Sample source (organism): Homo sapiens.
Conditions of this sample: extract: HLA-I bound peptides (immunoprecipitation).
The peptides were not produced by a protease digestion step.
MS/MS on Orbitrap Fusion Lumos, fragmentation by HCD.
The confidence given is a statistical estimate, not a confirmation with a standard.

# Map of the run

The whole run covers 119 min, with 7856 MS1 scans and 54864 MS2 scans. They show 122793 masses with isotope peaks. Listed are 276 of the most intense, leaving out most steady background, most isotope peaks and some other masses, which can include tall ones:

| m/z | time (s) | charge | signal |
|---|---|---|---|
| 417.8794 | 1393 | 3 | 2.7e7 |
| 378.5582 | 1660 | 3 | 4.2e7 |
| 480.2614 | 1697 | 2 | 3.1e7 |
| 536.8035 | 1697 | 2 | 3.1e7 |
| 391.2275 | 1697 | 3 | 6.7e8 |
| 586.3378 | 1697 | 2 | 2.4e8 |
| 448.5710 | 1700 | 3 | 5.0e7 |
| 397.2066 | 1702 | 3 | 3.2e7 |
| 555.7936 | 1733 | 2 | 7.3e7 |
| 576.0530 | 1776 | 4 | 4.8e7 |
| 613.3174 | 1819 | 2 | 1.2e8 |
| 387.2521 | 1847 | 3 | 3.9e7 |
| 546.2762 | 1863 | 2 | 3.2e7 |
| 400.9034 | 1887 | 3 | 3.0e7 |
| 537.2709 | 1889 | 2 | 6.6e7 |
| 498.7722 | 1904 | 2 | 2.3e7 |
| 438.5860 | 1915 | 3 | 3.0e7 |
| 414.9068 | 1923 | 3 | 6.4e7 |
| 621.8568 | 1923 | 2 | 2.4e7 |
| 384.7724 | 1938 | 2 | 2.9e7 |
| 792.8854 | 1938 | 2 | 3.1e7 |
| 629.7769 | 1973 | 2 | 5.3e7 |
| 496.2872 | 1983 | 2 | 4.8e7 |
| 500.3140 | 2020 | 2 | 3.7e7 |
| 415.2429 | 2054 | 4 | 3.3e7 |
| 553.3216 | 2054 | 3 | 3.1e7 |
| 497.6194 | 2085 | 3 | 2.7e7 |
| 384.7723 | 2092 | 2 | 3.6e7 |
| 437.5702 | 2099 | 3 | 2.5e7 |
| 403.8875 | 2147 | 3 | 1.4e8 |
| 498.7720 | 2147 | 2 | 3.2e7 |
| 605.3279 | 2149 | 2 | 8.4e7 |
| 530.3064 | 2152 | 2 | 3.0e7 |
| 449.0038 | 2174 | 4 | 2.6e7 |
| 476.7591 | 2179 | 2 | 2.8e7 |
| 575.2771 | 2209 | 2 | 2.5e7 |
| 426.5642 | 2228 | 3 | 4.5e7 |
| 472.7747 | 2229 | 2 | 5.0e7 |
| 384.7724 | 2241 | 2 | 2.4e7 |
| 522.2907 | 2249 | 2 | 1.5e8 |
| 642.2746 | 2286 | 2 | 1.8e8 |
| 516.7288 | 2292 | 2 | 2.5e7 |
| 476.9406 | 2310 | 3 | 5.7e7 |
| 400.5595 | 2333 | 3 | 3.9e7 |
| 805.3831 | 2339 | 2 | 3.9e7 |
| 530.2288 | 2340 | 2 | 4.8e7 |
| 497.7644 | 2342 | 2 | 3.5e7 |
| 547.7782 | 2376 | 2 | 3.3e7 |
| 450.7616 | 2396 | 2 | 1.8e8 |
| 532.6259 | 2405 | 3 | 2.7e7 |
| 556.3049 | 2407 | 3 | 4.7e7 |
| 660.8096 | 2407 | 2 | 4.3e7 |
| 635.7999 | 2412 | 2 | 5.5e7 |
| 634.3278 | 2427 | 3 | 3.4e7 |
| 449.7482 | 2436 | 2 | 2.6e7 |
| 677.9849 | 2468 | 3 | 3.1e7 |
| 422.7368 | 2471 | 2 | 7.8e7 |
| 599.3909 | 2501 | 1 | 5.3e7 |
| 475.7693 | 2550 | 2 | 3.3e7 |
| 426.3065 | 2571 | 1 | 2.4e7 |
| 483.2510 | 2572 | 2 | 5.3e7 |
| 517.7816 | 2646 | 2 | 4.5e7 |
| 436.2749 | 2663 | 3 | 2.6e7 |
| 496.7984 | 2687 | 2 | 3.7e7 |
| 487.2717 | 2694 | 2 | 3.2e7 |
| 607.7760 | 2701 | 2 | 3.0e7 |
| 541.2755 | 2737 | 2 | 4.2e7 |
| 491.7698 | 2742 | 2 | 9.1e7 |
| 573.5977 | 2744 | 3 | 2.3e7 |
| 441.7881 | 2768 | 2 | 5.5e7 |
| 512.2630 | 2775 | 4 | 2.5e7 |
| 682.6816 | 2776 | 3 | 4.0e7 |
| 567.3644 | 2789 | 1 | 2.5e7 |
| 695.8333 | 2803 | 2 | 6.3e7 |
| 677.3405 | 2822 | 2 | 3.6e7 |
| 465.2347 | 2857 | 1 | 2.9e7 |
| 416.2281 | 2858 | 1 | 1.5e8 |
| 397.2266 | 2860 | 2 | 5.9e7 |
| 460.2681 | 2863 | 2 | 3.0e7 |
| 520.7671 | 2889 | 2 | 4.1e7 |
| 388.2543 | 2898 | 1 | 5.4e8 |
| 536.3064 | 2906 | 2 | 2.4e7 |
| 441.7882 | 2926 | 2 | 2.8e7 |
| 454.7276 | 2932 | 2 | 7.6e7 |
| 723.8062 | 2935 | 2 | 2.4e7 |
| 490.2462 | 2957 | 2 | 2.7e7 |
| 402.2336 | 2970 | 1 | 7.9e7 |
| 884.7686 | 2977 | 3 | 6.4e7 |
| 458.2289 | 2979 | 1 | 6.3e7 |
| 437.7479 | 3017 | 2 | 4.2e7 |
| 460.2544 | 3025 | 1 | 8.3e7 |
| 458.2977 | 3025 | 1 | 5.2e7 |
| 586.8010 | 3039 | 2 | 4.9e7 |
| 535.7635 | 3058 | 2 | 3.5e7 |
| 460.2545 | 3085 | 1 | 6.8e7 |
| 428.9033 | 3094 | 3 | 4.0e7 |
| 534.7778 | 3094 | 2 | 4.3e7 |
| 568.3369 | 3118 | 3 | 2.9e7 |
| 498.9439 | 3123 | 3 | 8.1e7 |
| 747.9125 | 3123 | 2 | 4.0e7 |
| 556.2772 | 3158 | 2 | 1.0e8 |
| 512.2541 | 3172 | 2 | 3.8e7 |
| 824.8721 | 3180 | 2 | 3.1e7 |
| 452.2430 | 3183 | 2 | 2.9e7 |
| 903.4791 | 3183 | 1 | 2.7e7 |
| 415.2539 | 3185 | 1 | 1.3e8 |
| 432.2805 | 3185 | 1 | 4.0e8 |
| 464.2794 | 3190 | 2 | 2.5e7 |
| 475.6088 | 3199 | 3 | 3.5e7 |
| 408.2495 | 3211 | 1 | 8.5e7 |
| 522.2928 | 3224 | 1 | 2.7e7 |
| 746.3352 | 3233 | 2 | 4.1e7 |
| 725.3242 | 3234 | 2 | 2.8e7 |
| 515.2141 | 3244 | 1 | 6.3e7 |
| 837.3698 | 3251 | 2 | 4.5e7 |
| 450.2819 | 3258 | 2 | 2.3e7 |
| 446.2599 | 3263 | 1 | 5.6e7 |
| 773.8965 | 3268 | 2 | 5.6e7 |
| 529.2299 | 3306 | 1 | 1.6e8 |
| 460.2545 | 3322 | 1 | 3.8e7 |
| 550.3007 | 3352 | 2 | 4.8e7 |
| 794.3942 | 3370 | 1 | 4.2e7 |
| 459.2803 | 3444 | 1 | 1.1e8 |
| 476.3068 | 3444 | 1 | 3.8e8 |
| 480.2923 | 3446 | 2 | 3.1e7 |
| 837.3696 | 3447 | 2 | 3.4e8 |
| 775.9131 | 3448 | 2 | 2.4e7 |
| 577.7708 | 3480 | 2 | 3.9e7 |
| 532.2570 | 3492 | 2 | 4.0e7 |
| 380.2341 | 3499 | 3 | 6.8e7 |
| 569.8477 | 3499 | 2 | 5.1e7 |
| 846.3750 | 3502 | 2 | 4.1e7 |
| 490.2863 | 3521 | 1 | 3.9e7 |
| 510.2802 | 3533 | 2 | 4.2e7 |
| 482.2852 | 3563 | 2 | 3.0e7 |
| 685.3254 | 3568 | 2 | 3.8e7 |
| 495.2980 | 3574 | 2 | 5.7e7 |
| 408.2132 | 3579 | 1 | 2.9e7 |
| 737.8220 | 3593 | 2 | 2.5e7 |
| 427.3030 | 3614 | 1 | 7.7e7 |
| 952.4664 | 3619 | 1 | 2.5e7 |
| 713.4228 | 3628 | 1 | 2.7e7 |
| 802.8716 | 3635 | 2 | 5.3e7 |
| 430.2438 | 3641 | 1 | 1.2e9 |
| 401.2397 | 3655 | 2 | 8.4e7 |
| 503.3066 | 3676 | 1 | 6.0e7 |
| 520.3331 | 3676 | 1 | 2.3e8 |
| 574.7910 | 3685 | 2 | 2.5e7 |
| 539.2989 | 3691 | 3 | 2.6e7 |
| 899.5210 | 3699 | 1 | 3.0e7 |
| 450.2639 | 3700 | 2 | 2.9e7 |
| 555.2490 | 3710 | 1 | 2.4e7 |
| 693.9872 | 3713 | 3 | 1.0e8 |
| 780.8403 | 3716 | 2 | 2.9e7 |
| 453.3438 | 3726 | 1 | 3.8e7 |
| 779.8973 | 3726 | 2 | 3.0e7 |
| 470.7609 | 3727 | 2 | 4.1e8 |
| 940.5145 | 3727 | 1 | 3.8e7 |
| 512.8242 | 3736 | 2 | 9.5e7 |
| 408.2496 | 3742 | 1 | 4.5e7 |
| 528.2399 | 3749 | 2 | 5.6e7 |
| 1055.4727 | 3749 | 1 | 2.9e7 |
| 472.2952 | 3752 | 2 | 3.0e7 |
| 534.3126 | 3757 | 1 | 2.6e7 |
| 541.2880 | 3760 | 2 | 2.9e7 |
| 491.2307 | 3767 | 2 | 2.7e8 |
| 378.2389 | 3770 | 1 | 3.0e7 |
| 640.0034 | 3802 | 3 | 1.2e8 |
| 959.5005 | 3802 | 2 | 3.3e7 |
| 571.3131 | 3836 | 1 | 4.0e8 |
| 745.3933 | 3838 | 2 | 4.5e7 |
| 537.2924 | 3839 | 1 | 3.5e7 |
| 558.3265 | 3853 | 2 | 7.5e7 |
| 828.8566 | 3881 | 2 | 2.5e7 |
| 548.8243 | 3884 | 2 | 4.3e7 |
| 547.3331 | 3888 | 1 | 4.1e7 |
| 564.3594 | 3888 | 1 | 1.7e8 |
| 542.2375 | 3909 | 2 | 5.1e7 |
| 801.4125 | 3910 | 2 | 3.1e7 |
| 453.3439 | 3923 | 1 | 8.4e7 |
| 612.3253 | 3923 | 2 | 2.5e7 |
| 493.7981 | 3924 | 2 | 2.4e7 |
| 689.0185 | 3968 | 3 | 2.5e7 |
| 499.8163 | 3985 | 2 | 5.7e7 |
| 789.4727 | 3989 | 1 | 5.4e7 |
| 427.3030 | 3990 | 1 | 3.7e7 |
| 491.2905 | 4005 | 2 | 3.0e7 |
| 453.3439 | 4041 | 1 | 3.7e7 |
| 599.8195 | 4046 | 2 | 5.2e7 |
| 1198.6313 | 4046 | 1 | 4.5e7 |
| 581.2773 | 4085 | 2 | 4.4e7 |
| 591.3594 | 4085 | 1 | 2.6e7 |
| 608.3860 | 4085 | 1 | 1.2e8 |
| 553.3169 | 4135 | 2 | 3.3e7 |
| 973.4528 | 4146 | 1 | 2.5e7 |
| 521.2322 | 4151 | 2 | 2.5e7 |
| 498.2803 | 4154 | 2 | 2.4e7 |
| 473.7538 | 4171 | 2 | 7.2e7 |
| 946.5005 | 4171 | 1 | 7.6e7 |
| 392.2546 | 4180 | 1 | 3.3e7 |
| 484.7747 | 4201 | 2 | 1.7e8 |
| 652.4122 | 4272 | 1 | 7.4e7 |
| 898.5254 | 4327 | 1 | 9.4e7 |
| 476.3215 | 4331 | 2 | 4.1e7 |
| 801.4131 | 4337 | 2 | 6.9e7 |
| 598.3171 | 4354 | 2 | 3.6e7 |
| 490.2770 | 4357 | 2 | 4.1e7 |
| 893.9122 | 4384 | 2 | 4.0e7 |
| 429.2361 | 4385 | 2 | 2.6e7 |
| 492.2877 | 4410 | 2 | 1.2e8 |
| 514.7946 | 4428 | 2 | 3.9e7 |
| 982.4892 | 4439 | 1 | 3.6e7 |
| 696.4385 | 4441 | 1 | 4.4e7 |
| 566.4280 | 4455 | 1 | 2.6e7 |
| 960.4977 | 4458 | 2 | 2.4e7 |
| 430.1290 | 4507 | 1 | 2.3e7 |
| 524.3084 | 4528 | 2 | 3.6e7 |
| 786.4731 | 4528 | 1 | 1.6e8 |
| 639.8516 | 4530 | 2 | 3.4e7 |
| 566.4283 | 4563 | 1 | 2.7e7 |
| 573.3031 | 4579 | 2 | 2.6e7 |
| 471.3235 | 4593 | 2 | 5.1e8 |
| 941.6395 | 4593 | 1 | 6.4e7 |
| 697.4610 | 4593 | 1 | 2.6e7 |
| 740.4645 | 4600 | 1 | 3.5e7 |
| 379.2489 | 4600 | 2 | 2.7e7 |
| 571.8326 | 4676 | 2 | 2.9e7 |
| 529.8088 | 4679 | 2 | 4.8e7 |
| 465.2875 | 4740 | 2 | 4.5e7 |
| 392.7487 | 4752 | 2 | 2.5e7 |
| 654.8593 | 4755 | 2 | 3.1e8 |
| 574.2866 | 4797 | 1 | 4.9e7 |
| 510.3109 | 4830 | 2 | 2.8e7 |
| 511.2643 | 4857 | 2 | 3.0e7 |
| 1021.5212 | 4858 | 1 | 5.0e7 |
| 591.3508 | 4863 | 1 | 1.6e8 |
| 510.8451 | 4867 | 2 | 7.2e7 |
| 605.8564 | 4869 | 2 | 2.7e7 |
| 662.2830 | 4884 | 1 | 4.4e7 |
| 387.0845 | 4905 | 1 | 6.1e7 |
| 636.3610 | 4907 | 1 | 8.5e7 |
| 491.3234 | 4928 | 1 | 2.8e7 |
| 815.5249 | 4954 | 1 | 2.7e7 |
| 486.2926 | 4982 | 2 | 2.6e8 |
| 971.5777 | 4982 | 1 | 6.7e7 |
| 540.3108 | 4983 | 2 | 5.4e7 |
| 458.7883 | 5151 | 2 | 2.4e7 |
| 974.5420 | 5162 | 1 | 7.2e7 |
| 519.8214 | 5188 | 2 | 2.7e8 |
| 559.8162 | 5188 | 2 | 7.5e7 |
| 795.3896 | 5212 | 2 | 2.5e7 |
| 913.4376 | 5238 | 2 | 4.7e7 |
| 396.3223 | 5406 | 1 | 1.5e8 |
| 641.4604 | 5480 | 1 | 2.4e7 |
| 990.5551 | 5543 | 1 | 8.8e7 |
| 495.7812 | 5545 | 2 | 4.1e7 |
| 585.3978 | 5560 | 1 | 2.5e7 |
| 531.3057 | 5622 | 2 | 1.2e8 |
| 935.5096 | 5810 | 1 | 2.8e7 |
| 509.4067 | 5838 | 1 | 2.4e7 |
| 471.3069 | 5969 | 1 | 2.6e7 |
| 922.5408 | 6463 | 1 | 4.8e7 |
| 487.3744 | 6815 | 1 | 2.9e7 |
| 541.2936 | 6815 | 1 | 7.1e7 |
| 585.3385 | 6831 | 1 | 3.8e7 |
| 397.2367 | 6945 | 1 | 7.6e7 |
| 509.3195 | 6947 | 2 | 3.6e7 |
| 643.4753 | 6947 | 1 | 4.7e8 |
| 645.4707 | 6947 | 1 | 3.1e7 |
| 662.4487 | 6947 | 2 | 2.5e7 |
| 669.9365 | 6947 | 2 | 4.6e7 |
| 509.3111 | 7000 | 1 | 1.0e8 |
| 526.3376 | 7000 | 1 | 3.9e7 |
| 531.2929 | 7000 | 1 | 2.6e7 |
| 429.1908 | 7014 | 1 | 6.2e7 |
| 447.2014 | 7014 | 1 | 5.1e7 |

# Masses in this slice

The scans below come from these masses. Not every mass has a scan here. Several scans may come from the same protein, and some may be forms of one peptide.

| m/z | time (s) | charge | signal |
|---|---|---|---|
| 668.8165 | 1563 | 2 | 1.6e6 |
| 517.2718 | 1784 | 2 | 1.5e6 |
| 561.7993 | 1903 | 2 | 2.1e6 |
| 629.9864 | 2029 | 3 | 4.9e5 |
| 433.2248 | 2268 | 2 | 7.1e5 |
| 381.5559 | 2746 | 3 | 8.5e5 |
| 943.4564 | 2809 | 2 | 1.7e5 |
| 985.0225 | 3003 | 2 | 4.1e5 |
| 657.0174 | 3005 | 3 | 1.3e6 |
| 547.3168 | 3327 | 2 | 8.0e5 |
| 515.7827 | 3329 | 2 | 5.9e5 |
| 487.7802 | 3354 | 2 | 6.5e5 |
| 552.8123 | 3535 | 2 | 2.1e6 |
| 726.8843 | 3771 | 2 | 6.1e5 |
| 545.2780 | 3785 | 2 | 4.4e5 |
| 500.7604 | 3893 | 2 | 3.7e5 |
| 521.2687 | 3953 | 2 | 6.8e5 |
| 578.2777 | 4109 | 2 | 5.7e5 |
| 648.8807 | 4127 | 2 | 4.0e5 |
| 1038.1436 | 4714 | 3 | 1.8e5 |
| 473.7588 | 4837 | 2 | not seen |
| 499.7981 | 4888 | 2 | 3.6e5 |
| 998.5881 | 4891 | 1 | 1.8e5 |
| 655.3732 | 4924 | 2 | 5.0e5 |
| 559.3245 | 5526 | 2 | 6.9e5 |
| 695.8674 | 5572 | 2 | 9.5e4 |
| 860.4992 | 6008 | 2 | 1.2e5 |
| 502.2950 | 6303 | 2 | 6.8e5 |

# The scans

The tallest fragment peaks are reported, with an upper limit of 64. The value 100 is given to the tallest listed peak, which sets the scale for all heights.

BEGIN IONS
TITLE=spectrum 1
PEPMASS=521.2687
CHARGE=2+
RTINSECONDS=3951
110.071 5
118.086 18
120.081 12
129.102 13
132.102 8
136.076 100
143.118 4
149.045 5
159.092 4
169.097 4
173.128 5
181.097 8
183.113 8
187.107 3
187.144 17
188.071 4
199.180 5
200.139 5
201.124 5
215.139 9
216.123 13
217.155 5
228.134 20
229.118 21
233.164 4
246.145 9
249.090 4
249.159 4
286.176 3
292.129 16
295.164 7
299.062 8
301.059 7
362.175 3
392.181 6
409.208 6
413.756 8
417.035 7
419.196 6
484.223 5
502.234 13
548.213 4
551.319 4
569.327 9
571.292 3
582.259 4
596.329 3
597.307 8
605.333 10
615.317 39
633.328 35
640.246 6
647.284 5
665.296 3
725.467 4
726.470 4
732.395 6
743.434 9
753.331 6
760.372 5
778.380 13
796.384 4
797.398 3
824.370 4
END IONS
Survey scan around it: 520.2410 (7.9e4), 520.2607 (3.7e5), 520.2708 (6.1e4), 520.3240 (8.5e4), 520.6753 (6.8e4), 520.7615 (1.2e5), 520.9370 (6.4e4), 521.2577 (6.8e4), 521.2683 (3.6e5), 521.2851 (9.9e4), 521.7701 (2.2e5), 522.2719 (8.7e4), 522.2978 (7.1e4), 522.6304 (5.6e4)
Possible sequences: {"TLM[Oxidation]TGLYQV": "almost certain"}
Source protein: Sulfate anion transporter 1 (SLC26A1, Q9H2B4)
Peak labels:
* 118.086 = y1+
* 136.076 = immonium Y
* 187.144 = a2+
* 215.139 = b2+
* 228.134 = y2-H2O+
* 229.118 = y2-NH3+
* 246.145 = y2+
* 249.090 = internal M[Oxidation]T
* 292.129 = internal YQ
* 362.175 = b3+
* 392.181 = y3-NH3+
* 409.208 = y3+
* 419.196 = internal LM[Oxidation]TG
* 502.234 = b5-H2O+
* 569.327 = b6-CH4SO+
* 605.333 = a6+
* 615.317 = b6-H2O+
* 633.328 = b6+
* 732.395 = b7-CH4SO+
* 778.380 = b7-H2O+
* 796.384 = b7+

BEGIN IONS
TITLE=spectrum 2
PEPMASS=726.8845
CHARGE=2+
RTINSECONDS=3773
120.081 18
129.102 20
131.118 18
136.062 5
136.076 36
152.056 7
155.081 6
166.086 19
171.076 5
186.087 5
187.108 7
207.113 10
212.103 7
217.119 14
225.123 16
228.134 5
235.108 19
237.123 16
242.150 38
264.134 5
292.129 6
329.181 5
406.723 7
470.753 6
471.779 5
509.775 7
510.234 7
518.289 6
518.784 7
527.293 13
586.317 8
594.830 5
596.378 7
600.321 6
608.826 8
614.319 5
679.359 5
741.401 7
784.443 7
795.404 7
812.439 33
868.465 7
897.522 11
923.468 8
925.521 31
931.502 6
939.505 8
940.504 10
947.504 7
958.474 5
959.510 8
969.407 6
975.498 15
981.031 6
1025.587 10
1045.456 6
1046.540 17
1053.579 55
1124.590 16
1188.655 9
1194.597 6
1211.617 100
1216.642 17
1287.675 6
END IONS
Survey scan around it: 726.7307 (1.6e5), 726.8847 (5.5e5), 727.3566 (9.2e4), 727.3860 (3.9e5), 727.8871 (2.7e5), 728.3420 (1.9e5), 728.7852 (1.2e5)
Possible sequences: unidentified

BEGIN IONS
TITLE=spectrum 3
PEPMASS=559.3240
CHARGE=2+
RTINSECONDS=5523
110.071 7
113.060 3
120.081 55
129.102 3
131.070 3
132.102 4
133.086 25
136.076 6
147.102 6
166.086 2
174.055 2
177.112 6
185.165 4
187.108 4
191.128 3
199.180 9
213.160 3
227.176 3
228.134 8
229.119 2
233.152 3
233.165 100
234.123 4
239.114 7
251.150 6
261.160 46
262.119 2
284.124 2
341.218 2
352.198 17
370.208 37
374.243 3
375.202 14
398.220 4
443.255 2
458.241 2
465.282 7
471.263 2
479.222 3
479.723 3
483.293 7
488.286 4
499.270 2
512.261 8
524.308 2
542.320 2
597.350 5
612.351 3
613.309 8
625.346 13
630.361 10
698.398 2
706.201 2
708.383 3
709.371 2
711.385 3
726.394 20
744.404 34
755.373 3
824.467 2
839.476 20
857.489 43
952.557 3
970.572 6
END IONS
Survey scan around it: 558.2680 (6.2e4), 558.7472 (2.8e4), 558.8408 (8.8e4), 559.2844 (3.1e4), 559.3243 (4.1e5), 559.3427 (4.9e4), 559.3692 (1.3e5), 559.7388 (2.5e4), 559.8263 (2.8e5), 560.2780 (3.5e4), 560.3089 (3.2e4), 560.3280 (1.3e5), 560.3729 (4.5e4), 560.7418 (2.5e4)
Possible sequences: {"FLINFIHTL": "almost certain"}
Source protein: Plexin-B2 (PLXNB2, O15031)
Peak labels:
* 110.071 = immonium H
* 120.081 = immonium F
* 132.102 = y1+
* 199.180 = internal LI-CO
* 227.176 = internal LI
* 228.134 = internal IN
* 233.152 = y2+
* 233.165 = a2+
* 234.123 = internal NF-CO
* 239.114 = internal HT
* 251.150 = internal IH
* 261.160 = b2+
* 262.119 = internal NF
* 341.218 = internal LIN
* 352.198 = y3-H2O+
* 370.208 = y3+
* 374.243 = b3+
* 375.202 = internal INF
* 398.220 = internal FIH
* 443.255 = b7++
* 465.282 = y4-H2O+
* 471.263 = b4-NH3+
* 483.293 = y4+
* 488.286 = b4+
* 512.261 = internal NFIH
* 612.351 = y5-H2O+
* 630.361 = y5+
* 726.394 = y6-H2O+
* 744.404 = y6+
* 839.476 = y7-H2O+
* 857.489 = y7+
* 952.557 = y8-H2O+
* 970.572 = y8+

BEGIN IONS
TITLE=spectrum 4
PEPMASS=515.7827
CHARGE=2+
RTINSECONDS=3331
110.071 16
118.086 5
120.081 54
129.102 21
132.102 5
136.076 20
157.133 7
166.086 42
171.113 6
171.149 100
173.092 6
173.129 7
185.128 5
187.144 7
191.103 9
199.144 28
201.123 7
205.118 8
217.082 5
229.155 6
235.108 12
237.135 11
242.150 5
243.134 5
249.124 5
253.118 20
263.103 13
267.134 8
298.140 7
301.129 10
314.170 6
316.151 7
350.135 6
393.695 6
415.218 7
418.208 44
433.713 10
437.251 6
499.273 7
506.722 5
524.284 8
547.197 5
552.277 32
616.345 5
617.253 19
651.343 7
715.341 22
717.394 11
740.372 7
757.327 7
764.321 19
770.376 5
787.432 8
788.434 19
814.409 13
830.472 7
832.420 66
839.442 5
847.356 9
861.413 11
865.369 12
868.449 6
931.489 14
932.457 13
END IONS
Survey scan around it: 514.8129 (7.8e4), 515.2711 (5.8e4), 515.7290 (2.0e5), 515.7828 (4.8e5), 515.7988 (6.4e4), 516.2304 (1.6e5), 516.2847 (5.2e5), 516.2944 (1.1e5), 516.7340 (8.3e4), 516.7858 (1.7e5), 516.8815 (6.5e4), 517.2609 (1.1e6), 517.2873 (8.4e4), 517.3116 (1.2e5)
Possible sequences: {"VVDTVVHYV": "almost certain"}
Source protein: Perilipin-1 (PLIN1, O60240)
Peak labels:
* 110.071 = immonium H
* 118.086 = y1+
* 136.076 = immonium Y
* 171.149 = a2+
* 199.144 = b2+
* 298.140 = internal VDT-H2O
* 314.170 = b3+
* 316.151 = internal VDT
* 415.218 = b4+
* 418.208 = y3+
* 437.251 = internal TVVH
* 616.345 = y5+
* 717.394 = y6+
* 814.409 = y7-H2O+
* 832.420 = y7+
* 931.489 = y8+

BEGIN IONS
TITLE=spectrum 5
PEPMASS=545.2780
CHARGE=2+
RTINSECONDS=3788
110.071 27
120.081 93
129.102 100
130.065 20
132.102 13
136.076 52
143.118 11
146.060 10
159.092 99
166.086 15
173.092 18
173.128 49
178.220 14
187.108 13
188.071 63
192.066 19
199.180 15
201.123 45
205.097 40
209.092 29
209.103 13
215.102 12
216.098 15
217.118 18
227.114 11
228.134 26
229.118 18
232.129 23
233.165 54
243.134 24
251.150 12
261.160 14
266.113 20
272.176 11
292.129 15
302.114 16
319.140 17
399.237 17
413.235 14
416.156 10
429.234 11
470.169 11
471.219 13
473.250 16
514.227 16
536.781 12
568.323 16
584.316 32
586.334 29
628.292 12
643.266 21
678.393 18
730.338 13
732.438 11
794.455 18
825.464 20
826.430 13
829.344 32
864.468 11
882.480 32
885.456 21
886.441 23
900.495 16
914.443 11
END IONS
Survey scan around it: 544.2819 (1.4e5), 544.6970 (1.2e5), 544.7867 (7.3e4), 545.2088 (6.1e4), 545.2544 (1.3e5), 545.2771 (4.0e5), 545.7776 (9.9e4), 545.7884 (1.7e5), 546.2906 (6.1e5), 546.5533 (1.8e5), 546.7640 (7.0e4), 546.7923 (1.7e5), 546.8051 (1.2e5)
Possible sequences: {"GTKWIANNW": "almost certain"}
Source protein: Transmembrane prolyl 4-hydroxylase (P4HTM, Q9NXG6)
Peak labels:
* 159.092 = immonium W
* 205.097 = y1+
* 302.114 = y2-NH3+
* 319.140 = y2+
* 416.156 = y3-NH3+
* 473.250 = b4+
* 568.323 = b5-H2O+
* 586.334 = b5+
* 885.456 = b8+
* 914.443 = y7-NH3+

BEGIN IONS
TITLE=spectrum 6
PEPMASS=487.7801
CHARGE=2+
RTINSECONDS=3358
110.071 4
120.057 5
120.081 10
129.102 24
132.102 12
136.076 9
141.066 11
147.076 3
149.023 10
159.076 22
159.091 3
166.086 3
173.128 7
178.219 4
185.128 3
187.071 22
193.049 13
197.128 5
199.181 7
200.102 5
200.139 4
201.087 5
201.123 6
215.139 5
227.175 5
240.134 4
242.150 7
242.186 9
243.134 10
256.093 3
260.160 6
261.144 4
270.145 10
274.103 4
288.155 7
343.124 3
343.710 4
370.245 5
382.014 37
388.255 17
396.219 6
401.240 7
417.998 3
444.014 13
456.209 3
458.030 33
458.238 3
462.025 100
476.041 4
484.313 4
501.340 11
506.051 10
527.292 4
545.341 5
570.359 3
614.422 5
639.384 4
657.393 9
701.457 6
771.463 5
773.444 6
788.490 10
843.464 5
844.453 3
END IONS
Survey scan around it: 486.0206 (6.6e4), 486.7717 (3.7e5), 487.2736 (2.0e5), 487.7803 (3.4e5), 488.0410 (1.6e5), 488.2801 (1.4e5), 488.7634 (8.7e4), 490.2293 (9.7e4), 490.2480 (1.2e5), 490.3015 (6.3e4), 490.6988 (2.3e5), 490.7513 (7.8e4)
Possible sequences: {"GESSLIKQL": "almost certain"}
Source protein: AT-rich interactive domain-containing protein 2 (ARID2, Q68CP9)
Peak labels:
* 132.102 = y1+
* 159.076 = a2+
* 187.071 = b2+
* 242.150 = y2-H2O+
* 243.134 = y2-NH3+
* 256.093 = b3-H2O+
* 260.160 = y2+
* 270.145 = internal SSL-H2O
* 274.103 = b3+
* 288.155 = internal SSL
* 343.124 = b4-H2O+
* 370.245 = y3-H2O+
* 388.255 = y3+
* 401.240 = internal SSLI
* 456.209 = b5-H2O+
* 484.313 = y4-NH3+
* 501.340 = y4+
* 614.422 = y5+
* 701.457 = y6+
* 771.463 = y7-NH3+
* 788.490 = y7+
* 843.464 = b8+

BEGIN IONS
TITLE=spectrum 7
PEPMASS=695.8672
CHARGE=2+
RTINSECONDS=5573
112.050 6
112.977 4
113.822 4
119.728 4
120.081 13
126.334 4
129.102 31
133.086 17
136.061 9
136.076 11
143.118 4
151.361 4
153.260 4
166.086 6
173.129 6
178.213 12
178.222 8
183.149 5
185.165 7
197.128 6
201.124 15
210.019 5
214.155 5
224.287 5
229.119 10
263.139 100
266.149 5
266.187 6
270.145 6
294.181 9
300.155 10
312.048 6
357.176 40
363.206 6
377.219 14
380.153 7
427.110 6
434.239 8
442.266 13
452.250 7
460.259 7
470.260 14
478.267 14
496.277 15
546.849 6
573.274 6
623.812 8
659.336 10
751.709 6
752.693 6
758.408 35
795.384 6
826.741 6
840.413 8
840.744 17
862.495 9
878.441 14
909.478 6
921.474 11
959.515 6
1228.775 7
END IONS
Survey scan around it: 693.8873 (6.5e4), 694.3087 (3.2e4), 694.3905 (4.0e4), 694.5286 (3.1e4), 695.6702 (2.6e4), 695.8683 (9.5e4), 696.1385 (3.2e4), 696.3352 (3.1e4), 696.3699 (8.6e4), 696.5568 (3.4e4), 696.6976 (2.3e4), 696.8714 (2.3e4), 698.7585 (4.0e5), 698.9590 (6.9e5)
Possible sequences: {"DIAGIYPPVTTPF": "almost certain"}
Source protein: 4-hydroxy-2-oxoglutarate aldolase, mitochondrial (HOGA1, Q86XE5)
Peak labels:
* 120.081 = immonium F
* 136.076 = immonium Y
* 166.086 = y1+
* 197.128 = internal PV
* 201.124 = a2+
* 229.119 = b2+
* 263.139 = y2+
* 294.181 = internal PPV
* 300.155 = b3+
* 357.176 = b4+
* 442.266 = a5+
* 452.250 = b5-H2O+
* 470.260 = b5+
* 496.277 = internal PPVTT
* 758.408 = y7+
* 921.474 = y8+

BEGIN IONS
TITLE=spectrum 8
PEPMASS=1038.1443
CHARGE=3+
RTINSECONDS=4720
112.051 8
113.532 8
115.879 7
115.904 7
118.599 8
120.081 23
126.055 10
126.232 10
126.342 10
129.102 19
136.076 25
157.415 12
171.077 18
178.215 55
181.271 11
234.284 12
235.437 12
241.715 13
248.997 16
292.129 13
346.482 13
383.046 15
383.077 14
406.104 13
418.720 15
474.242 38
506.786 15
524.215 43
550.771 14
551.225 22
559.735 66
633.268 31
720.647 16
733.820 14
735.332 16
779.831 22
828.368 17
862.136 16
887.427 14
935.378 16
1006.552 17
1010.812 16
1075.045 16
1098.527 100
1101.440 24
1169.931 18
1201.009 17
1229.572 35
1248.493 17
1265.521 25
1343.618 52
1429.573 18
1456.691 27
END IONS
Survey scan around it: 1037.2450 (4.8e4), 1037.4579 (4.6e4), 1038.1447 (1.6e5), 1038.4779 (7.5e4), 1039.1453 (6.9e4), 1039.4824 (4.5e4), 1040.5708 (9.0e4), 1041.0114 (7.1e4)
Possible sequences: none found

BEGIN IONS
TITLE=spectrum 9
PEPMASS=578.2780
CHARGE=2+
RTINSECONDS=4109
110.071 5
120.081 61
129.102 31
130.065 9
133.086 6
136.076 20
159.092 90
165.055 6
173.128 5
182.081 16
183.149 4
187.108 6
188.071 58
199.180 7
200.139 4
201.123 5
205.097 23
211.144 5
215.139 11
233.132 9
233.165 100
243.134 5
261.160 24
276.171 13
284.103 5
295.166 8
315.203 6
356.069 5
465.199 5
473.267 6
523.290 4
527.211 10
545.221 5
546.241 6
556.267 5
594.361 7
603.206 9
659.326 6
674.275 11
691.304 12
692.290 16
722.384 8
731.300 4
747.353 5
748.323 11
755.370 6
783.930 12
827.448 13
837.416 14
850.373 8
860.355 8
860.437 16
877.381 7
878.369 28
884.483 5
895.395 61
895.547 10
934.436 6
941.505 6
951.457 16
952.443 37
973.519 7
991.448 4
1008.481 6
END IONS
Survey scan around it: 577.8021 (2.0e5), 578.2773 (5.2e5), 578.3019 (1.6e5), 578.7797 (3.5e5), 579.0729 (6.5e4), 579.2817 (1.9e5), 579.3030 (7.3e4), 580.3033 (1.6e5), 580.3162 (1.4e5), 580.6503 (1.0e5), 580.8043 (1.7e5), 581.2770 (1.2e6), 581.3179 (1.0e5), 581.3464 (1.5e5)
Possible sequences: {"FIFKGEDNW": "almost certain"}
Source protein: Ankyrin repeat domain-containing protein 13A (ANKRD13A, Q8IZ07)
Peak labels:
* 120.081 = immonium F
* 159.092 = immonium W
* 205.097 = y1+
* 233.165 = a2+
* 261.160 = b2+
* 276.171 = internal FK
* 603.206 = y5-NH3+
* 722.384 = b6+
* 731.300 = y6-NH3+
* 748.323 = y6+
* 837.416 = b7+
* 877.381 = y7-H2O+
* 878.369 = y7-NH3+
* 895.395 = y7+
* 934.436 = b8-NH3+
* 951.457 = b8+
* 991.448 = y8-NH3+
* 1008.481 = y8+

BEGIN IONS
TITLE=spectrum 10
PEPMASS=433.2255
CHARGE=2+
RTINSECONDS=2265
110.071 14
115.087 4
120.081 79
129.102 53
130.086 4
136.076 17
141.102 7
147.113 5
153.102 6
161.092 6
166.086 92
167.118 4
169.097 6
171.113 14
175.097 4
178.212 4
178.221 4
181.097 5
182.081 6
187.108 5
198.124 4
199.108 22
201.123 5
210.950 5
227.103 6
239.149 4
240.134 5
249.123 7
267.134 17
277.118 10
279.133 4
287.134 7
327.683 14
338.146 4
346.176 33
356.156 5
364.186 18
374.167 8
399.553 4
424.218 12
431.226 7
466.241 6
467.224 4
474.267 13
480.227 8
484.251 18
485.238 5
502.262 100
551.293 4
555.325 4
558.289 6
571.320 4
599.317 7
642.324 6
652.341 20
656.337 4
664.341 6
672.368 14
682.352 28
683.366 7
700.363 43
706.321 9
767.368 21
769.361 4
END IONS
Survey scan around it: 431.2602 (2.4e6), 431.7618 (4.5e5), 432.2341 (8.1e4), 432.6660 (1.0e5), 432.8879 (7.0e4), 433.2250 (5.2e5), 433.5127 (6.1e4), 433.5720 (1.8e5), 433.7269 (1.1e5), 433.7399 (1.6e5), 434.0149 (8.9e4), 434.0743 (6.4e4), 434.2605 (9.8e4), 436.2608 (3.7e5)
Possible sequences: {"KSTGGAPTF": "almost certain"}
Source protein: Profilin-1 (PFN1, P07737)
Peak labels:
* 120.081 = immonium F
* 141.102 = internal AP-CO
* 166.086 = y1+
* 169.097 = internal AP
* 198.124 = b2-H2O+
* 199.108 = b2-NH3+
* 249.123 = y2-H2O+
* 267.134 = y2+
* 287.134 = internal TGGA
* 346.176 = y3-H2O+
* 364.186 = y3+
* 424.218 = precursor-H2O++
* 431.226 = b5+
* 474.267 = a6+
* 484.251 = b6-H2O+
* 485.238 = b6-NH3+
* 502.262 = b6+
* 571.320 = a7+
* 599.317 = b7+
* 672.368 = a8+
* 682.352 = b8-H2O+
* 700.363 = b8+

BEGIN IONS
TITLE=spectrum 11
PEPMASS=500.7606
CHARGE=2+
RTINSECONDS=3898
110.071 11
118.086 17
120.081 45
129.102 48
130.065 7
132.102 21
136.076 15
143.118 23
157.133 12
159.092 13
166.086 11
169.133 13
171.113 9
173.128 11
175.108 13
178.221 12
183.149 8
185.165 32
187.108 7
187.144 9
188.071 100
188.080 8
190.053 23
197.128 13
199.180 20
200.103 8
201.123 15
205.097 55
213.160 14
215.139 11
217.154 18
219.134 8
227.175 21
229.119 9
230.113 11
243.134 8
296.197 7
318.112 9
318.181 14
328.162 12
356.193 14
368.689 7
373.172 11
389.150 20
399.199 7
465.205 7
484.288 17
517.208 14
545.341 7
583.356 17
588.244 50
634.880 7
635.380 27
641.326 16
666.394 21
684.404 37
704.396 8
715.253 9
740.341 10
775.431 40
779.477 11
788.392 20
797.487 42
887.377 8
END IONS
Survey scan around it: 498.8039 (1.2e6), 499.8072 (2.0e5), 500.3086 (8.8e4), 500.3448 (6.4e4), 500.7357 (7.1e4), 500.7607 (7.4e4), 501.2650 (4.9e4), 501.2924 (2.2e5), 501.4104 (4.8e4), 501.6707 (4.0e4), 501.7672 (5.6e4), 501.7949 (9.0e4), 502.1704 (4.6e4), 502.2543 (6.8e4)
Possible sequences: {"[Acetyl]-M[Oxidation]QAQAPVVV": "highly likely"}
Source protein: Placenta-specific gene 8 protein (PLAC8, Q9NZF1)
Peak labels:
* 118.086 = y1+
* 190.053 = b1+
* 217.154 = y2+
* 318.112 = b2+
* 389.150 = b3+
* 517.208 = b4+
* 588.244 = b5+
Apparently also in the isolation window: KAGQVVTIW, charge 2, m/z 501.29; its peaks: y1+ 205.097, y2+ 318.181, b5+ 484.288, b6+ 583.356, b7+ 684.404, b8+ 797.487

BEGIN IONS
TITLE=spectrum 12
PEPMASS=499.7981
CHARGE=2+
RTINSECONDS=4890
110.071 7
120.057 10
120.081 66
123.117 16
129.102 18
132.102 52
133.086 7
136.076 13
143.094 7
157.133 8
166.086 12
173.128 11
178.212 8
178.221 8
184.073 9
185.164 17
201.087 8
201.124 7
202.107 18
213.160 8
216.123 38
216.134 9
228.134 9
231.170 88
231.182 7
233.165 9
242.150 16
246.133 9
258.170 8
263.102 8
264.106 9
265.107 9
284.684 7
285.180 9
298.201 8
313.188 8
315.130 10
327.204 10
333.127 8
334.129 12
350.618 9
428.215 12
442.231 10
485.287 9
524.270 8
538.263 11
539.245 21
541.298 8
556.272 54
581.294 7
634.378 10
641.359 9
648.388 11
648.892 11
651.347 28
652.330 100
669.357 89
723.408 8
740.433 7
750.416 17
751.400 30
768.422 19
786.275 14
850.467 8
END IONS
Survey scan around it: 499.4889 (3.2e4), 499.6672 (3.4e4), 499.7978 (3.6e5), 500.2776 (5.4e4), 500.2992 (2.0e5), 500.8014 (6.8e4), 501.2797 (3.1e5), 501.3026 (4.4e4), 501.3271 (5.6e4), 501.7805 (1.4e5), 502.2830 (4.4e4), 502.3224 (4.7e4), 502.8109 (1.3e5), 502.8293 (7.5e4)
Possible sequences: {"QLAENLVVI": "almost certain"}
Source protein: Actin-related protein 10 (ACTR10, Q9NZ32)
Peak labels:
* 132.102 = y1+
* 201.087 = internal AE
* 213.160 = y2-H2O+
* 228.134 = internal NL
* 231.170 = y2+
* 242.150 = b2+
* 313.188 = b3+
* 315.130 = internal AEN
* 327.204 = internal NLV
* 428.215 = internal LAEN
* 442.231 = b4+
* 538.263 = b5-H2O+
* 539.245 = b5-NH3+
* 556.272 = b5+
* 641.359 = a6+
* 651.347 = b6-H2O+
* 652.330 = b6-NH3+
* 669.357 = b6+
* 740.433 = a7+
* 750.416 = b7-H2O+
* 751.400 = b7-NH3+
* 768.422 = b7+
* 850.467 = b8-NH3+

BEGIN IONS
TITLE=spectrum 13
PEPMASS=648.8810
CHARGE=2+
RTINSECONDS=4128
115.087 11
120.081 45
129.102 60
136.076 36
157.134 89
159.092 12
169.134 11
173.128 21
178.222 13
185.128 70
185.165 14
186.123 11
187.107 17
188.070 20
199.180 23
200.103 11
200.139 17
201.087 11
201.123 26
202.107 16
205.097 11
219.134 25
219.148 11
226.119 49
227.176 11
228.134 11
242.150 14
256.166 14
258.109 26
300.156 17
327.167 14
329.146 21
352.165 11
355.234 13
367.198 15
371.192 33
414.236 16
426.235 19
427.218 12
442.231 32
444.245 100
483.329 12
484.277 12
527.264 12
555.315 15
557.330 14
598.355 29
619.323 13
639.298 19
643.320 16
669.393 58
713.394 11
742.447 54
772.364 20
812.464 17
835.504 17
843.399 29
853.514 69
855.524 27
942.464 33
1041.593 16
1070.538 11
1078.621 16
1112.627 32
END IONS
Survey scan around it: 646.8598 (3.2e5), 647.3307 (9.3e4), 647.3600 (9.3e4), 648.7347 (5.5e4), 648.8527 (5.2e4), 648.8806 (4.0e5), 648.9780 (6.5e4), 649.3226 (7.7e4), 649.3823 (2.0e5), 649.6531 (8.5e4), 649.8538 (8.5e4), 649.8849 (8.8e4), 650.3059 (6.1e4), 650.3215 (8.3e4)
Possible sequences: {"AIADALGKIPQTV": "almost certain"}
Source protein: UDP-glucuronosyltransferase 1A1 (UGT1A1, P22309) (or a close relative)
Peak labels:
* 157.134 = a2+
* 185.128 = b2+
* 186.123 = internal GK
* 201.123 = y2-H2O+
* 219.134 = y2+
* 226.119 = internal PQ
* 242.150 = internal ALG
* 256.166 = b3+
* 258.109 = internal ADA
* 300.156 = internal IAD
* 327.167 = internal PQT
* 371.192 = b4+
* 414.236 = a5+
* 426.235 = y4-H2O+
* 427.218 = y4-NH3+
* 442.231 = b5+
* 444.245 = y4+
* 555.315 = b6+
* 557.330 = y5+
* 742.447 = y7+
* 835.504 = b9-H2O+
* 853.514 = b9+
* 855.524 = y8+
* 1041.593 = y10+
* 1078.621 = b11+
* 1112.627 = y11+

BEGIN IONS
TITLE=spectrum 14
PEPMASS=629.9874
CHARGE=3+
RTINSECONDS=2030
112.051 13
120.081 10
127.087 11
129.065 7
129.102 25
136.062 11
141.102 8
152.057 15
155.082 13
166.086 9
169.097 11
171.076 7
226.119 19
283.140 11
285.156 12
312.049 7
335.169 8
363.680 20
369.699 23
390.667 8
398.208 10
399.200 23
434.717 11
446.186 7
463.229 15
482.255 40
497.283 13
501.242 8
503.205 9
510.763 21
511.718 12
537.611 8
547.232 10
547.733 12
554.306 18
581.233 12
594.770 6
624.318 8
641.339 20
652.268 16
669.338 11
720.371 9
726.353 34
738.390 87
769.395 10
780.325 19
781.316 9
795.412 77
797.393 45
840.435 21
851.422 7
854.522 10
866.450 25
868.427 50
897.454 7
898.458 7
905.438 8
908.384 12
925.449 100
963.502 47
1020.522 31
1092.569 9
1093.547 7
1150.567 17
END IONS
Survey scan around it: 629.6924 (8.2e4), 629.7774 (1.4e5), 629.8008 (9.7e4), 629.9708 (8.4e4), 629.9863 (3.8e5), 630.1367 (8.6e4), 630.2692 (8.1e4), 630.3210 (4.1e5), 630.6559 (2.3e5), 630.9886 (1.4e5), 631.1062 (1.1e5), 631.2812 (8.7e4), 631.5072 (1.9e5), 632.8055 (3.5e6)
Possible sequences: not identified

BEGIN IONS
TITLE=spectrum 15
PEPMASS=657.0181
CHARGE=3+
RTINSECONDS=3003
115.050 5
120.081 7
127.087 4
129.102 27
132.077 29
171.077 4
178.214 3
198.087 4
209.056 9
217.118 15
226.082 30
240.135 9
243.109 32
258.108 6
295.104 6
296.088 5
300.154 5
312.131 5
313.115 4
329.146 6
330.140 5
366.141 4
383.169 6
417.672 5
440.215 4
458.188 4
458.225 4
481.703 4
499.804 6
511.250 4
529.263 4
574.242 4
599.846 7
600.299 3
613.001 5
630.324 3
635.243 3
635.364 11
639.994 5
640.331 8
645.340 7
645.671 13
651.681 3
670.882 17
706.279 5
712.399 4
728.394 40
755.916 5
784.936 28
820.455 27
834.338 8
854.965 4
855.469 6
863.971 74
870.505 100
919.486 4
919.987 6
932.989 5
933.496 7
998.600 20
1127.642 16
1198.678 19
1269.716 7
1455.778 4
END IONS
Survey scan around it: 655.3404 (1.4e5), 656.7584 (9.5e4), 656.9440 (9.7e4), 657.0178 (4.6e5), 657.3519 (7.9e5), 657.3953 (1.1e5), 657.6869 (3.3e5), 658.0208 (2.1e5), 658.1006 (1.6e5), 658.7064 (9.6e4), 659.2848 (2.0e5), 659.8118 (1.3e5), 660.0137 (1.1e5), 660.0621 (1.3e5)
Possible sequences: {"NQSAIDAAAEKPSVRLTPT": "almost certain"}
Source protein: Branched-chain alpha-ketoacid dehydrogenase kinase (BCKDK, O14874)
Peak labels:
* 217.118 = y2+
* 226.082 = b2-NH3+
* 243.109 = b2+
* 258.108 = internal DAA
* 300.154 = y3-H2O+
* 312.131 = b3-H2O+
* 313.115 = b3-NH3+
* 329.146 = internal DAAA
* 330.140 = b3+
* 383.169 = b4-H2O+
* 499.804 = y9++
* 599.846 = y11++
* 635.364 = y12++
* 670.882 = y13++
* 728.394 = y14++
* 784.936 = y15++
* 820.455 = y16++
* 854.965 = y17-H2O++
* 855.469 = y17-H2O++ 13C
* 863.971 = y17++
* 870.505 = y8+
* 919.486 = y18-NH3++
* 919.987 = y18-NH3++ 13C
* 998.600 = y9+
* 1127.642 = y10+
* 1198.678 = y11+
* 1269.716 = y12+
* 1455.778 = y14+

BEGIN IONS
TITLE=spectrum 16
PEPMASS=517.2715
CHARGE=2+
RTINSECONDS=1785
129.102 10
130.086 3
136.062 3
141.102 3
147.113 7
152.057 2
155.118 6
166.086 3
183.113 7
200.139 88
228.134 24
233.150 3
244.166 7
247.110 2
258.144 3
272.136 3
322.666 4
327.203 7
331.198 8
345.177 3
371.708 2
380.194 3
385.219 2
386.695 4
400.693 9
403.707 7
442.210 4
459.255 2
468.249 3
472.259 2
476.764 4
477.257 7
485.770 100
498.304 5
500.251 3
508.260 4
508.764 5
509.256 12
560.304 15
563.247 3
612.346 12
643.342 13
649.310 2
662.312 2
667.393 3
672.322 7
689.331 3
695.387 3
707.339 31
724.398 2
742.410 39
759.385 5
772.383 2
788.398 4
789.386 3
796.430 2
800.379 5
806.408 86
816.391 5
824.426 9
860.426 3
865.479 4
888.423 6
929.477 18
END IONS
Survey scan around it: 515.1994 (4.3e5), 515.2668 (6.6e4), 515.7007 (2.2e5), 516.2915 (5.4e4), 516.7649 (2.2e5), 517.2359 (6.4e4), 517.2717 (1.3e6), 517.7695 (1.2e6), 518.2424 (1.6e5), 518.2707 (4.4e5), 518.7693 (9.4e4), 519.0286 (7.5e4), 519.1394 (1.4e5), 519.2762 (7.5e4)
Possible sequences: no peptide assigned

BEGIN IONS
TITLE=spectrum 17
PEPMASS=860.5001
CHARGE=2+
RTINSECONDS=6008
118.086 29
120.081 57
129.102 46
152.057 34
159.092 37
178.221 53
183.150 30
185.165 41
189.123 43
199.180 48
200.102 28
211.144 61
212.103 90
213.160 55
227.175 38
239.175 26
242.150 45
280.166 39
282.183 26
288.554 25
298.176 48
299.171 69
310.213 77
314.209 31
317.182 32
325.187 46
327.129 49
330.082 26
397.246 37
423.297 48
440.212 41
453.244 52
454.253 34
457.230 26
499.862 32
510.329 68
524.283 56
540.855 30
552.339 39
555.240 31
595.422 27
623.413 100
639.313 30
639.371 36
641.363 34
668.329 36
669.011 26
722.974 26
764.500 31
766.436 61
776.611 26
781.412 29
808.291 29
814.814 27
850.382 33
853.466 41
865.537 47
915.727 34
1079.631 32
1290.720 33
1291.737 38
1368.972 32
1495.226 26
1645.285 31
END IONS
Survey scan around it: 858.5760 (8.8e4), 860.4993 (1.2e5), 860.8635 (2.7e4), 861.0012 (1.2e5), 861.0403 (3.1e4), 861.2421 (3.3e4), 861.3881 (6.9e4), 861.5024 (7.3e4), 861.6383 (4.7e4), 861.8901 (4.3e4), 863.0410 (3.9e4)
Possible sequences: {"LLSPLVLEVDPNIQAV": "almost certain"}
Source protein: Keratin, type II cytoskeletal 8 (KRT8, P05787) (or a close relative)
Peak labels:
* 118.086 = y1+
* 189.123 = y2+
* 199.180 = a2+
* 227.175 = b2+
* 299.171 = y3-H2O+
* 314.209 = b3+
* 317.182 = y3+
* 595.422 = a6+
* 623.413 = b6+
* 641.363 = y6+
* 865.537 = b8+
* 1079.631 = b10+
* 1290.720 = b12+
* 1291.737 = y12-H2O+

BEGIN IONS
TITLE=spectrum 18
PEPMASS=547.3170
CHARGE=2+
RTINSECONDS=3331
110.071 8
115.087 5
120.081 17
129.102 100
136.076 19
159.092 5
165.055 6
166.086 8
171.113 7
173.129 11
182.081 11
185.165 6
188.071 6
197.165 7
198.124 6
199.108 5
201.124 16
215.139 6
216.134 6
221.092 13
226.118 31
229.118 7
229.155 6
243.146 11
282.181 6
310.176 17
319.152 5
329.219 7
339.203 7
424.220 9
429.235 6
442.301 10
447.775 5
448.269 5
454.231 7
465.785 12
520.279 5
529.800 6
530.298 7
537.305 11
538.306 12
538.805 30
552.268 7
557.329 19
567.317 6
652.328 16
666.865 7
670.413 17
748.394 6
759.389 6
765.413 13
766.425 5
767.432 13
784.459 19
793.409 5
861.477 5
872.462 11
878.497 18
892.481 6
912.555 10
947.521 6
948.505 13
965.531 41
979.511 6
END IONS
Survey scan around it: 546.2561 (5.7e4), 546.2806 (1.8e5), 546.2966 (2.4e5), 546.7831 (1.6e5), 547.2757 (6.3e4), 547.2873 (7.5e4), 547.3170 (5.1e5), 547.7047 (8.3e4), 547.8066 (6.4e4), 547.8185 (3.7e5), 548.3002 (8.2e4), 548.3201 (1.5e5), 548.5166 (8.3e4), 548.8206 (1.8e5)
Possible sequences: {"KSLLDLNKY": "almost certain"}
Source protein: Krueppel-like factor 9 (KLF9, Q13886)
Peak labels:
* 136.076 = immonium Y
* 182.081 = y1+
* 198.124 = b2-H2O+
* 199.108 = b2-NH3+
* 216.134 = b2+
* 229.118 = internal LD
* 243.146 = internal NK
* 310.176 = y2+
* 329.219 = b3+
* 424.220 = y3+
* 429.235 = internal SLLD
* 442.301 = b4+
* 447.775 = b8-H2O++
* 448.269 = b8-NH3++
* 520.279 = y4-NH3+
* 537.305 = y4+
* 538.306 = precursor-H2O++
* 538.805 = precursor-NH3++
* 557.329 = b5+
* 652.328 = y5+
* 670.413 = b6+
* 748.394 = y6-NH3+
* 765.413 = y6+
* 767.432 = b7-NH3+
* 784.459 = b7+
* 861.477 = y7-NH3+
* 878.497 = y7+
* 912.555 = b8+
* 947.521 = y8-H2O+
* 948.505 = y8-NH3+
* 965.531 = y8+
Apparently also in the isolation window: ISVIQKEEF, charge 2, m/z 546.80; its peaks: y1+ 166.086, b2+ 201.124, y4+ 552.268, y6+ 793.409, y7+ 892.481, y8+ 979.511

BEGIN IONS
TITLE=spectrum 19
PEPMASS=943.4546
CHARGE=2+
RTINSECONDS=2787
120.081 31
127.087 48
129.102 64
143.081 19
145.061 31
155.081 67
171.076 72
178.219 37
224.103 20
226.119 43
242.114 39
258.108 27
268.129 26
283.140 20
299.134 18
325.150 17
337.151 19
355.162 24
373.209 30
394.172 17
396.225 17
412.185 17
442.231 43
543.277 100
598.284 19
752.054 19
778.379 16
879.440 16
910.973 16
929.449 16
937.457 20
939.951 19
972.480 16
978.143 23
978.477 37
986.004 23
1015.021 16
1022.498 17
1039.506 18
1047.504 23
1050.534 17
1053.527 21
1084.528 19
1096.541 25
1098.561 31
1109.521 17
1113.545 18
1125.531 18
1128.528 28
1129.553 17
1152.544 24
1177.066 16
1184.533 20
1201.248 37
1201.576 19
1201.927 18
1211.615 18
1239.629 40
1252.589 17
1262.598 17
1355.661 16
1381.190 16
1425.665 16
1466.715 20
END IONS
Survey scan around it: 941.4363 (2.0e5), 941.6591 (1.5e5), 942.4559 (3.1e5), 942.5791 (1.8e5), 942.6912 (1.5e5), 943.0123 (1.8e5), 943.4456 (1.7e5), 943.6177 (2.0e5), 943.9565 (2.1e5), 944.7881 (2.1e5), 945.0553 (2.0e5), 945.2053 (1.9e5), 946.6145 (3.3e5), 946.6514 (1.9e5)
Possible sequences: no reliable match

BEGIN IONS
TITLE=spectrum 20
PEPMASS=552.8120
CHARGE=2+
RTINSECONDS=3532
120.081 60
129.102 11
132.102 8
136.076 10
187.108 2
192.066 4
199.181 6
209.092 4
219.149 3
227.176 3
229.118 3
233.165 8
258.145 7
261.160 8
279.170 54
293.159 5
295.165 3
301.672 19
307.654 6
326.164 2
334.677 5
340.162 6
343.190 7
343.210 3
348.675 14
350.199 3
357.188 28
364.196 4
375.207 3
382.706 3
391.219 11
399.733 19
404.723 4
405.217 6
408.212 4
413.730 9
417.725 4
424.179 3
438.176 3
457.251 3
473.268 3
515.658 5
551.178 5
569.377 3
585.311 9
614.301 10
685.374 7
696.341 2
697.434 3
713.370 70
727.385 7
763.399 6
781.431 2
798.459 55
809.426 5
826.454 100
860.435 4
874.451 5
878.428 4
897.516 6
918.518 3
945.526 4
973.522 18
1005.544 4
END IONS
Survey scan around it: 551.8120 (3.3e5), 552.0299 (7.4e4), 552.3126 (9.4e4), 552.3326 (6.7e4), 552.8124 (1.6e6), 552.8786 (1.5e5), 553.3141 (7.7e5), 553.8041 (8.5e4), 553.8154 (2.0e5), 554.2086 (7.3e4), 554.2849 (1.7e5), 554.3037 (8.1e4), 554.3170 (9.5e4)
Possible sequences: {"VSRNQQIFL": "almost certain"}
Source protein: Growth factor receptor-bound protein 2 (GRB2, P62993)
Peak labels:
* 120.081 = immonium F
* 132.102 = y1+
* 187.108 = b2+
* 261.160 = y2-H2O+
* 279.170 = y2+
* 293.159 = b5++
* 343.210 = b3+
* 348.675 = b6-NH3++
* 357.188 = b6++
* 404.723 = b7-H2O++
* 405.217 = b7-NH3++
* 413.730 = b7++
* 457.251 = b4+
* 585.311 = b5+
* 685.374 = a6+
* 696.341 = b6-NH3+
* 713.370 = b6+
* 798.459 = a7+
* 809.426 = b7-NH3+
* 826.454 = b7+
* 918.518 = y7+
* 945.526 = a8+
* 973.522 = b8+
* 1005.544 = y8+

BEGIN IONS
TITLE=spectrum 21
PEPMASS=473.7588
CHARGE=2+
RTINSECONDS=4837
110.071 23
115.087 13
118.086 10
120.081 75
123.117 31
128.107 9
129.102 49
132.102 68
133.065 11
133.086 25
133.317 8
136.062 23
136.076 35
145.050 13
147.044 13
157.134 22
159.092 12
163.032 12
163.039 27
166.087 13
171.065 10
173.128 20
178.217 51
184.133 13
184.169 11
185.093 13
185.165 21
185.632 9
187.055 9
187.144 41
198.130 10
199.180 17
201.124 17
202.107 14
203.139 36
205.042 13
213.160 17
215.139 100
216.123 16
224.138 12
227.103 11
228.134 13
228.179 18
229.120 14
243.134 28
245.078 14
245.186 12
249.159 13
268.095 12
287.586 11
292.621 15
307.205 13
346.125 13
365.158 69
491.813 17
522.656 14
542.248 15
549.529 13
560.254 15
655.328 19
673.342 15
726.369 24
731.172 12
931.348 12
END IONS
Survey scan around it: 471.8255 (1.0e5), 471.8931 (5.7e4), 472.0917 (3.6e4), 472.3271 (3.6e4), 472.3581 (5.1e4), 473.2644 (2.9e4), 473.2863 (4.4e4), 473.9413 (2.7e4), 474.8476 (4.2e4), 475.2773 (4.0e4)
Possible sequences: {"TLTDELAAL": "almost certain"}
Source protein: Estradiol 17-beta-dehydrogenase 11 (HSD17B11, Q8NBQ5)
Peak labels:
* 132.102 = y1+
* 187.144 = a2+
* 203.139 = y2+
* 215.139 = b2+
* 346.125 = internal TDE
* 542.248 = b5-H2O+
* 560.254 = b5+
* 655.328 = b6-H2O+
* 673.342 = b6+
* 726.369 = b7-H2O+

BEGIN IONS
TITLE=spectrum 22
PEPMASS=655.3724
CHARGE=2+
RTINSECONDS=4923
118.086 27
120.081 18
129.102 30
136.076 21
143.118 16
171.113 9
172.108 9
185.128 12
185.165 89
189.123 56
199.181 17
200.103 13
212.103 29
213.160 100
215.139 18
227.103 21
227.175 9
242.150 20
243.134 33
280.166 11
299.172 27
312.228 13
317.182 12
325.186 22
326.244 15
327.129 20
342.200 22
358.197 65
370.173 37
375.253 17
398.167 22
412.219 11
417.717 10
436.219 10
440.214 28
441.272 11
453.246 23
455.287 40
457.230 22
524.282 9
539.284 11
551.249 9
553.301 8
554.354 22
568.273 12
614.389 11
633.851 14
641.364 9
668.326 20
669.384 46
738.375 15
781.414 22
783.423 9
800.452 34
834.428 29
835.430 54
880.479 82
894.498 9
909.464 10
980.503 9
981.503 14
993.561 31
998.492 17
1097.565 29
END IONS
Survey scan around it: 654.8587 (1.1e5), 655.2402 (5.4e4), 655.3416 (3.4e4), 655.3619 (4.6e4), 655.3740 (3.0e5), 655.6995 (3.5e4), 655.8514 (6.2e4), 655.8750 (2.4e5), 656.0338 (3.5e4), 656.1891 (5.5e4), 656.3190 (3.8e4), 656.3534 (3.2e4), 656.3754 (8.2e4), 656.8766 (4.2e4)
Relative to scan 17, the neutral mass is about 410.26 Da lighter. Shared peaks include that scan's y1+, y2+, y3+ and y6+. Shifted by that mass: scan 17's b6+ to 213.160 (b2+ here), b8+ to 455.287 (b4+ here), b10+ to 669.384 (b6+ here), b12+ to 880.479 (b8+ here).
Possible sequences: {"LVLEVDPNIQAV": "almost certain"}
Source protein: Keratin, type II cytoskeletal 8 (KRT8, P05787) (or a close relative)
Peak labels:
* 118.086 = y1+
* 171.113 = y2-H2O+
* 185.165 = a2+
* 189.123 = y2+
* 213.160 = b2+
* 299.172 = y3-H2O+
* 317.182 = y3+
* 325.186 = internal PNI
* 326.244 = b3+
* 327.129 = internal DPN
* 342.200 = internal VLE
* 440.214 = internal DPNI
* 441.272 = internal VLEV
* 453.246 = internal PNIQ
* 455.287 = b4+
* 457.230 = internal LEVD
* 524.282 = internal PNIQA
* 554.354 = b5+
* 641.364 = y6+
* 669.384 = b6+
* 738.375 = y7-H2O+
* 880.479 = b8+
* 993.561 = b9+

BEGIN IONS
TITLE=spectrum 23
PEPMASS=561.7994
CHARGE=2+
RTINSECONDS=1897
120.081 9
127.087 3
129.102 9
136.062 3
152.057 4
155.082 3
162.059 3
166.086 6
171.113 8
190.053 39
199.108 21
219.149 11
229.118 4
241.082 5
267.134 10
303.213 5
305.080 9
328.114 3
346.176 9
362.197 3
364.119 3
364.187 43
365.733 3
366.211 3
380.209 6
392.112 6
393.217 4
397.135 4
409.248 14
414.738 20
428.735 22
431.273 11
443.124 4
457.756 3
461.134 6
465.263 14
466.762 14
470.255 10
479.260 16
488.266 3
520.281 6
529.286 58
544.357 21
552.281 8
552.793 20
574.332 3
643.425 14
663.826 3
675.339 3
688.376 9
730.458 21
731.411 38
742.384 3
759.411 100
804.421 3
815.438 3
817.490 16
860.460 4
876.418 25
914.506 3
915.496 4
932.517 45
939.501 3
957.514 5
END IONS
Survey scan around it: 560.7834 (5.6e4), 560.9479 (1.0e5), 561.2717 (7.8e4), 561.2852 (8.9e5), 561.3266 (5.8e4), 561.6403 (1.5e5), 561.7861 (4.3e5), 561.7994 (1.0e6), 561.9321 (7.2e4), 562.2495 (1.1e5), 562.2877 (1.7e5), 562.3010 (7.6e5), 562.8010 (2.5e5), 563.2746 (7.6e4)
Compared with scan 10, this peptide measures about 257.15 Da heavier. Shared peaks include that scan's y1+, y2+ and y3+. Shifted by that mass: that scan's b5+ to 688.376 (b7+ here), b6+ to 759.411 (b8+ here), b8+ to 957.514 (b10+ here).
Possible sequences: {"RTKSTGGAPTF": "almost certain"}
Source protein: Profilin-1 (PFN1, P07737)
Peak labels:
* 120.081 = immonium F
* 166.086 = y1+
* 267.134 = y2+
* 346.176 = y3-H2O+
* 364.187 = y3+
* 380.209 = b8++
* 428.735 = b9++
* 470.255 = b10-H2O++
* 479.260 = b10++
* 552.793 = precursor-H2O++
* 574.332 = b5+
* 688.376 = b7+
* 731.411 = a8+
* 742.384 = b8-NH3+
* 759.411 = b8+
* 939.501 = b10-H2O+
* 957.514 = b10+

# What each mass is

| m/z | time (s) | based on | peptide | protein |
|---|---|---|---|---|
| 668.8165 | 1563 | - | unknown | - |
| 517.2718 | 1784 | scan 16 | unknown | - |
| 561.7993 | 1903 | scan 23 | RTKSTGGAPTF | PFN1 |
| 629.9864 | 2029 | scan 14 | unknown | - |
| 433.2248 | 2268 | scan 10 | KSTGGAPTF | PFN1 |
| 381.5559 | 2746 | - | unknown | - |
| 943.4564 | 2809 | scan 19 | unknown | - |
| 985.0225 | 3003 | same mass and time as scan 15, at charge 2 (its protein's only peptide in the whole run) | NQSAIDAAAEKPSVRLTPT | BCKDK (rests on one peptide) |
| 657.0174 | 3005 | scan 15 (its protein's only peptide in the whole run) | NQSAIDAAAEKPSVRLTPT | BCKDK (rests on one peptide) |
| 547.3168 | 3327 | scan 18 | KSLLDLNKY | KLF9 |
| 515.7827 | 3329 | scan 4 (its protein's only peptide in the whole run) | VVDTVVHYV | PLIN1 (rests on one peptide) |
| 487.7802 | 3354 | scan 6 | GESSLIKQL | ARID2 |
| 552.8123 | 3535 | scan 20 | VSRNQQIFL | GRB2 |
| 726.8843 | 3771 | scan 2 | unknown | - |
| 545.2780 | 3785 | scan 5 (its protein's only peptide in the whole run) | GTKWIANNW | P4HTM (rests on one peptide) |
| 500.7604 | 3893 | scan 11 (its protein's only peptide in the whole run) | [Acetyl]-M[Oxidation]QAQAPVVV | PLAC8 (rests on one peptide) |
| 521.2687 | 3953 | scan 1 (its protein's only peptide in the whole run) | TLM[Oxidation]TGLYQV | SLC26A1 (rests on one peptide) |
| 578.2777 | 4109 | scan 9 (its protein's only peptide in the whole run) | FIFKGEDNW | ANKRD13A (rests on one peptide) |
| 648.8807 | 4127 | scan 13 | AIADALGKIPQTV | UGT1A1 (or a close relative) |
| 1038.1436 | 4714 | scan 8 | unknown | - |
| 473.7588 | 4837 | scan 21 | TLTDELAAL | HSD17B11 |
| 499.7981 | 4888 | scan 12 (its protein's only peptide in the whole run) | QLAENLVVI | ACTR10 (rests on one peptide) |
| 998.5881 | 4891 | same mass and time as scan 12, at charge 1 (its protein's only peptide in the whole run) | QLAENLVVI | ACTR10 (rests on one peptide) |
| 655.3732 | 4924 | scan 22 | LVLEVDPNIQAV | KRT8 (or a close relative) |
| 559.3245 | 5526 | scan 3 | FLINFIHTL | PLXNB2 |
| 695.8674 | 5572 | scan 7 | DIAGIYPPVTTPF | HOGA1 |
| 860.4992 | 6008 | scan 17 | LLSPLVLEVDPNIQAV | KRT8 (or a close relative) |
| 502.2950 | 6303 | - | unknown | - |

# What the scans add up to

- Scans 10 and 23: 2 peptides of Profilin-1 (PFN1, P07737). These scans cover residues 89-99 of its 140 residues.
- Scans 17 and 22: 2 peptides of Keratin, type II cytoskeletal 8 (KRT8, P05787). These scans cover residues 72-87 of its 483 residues.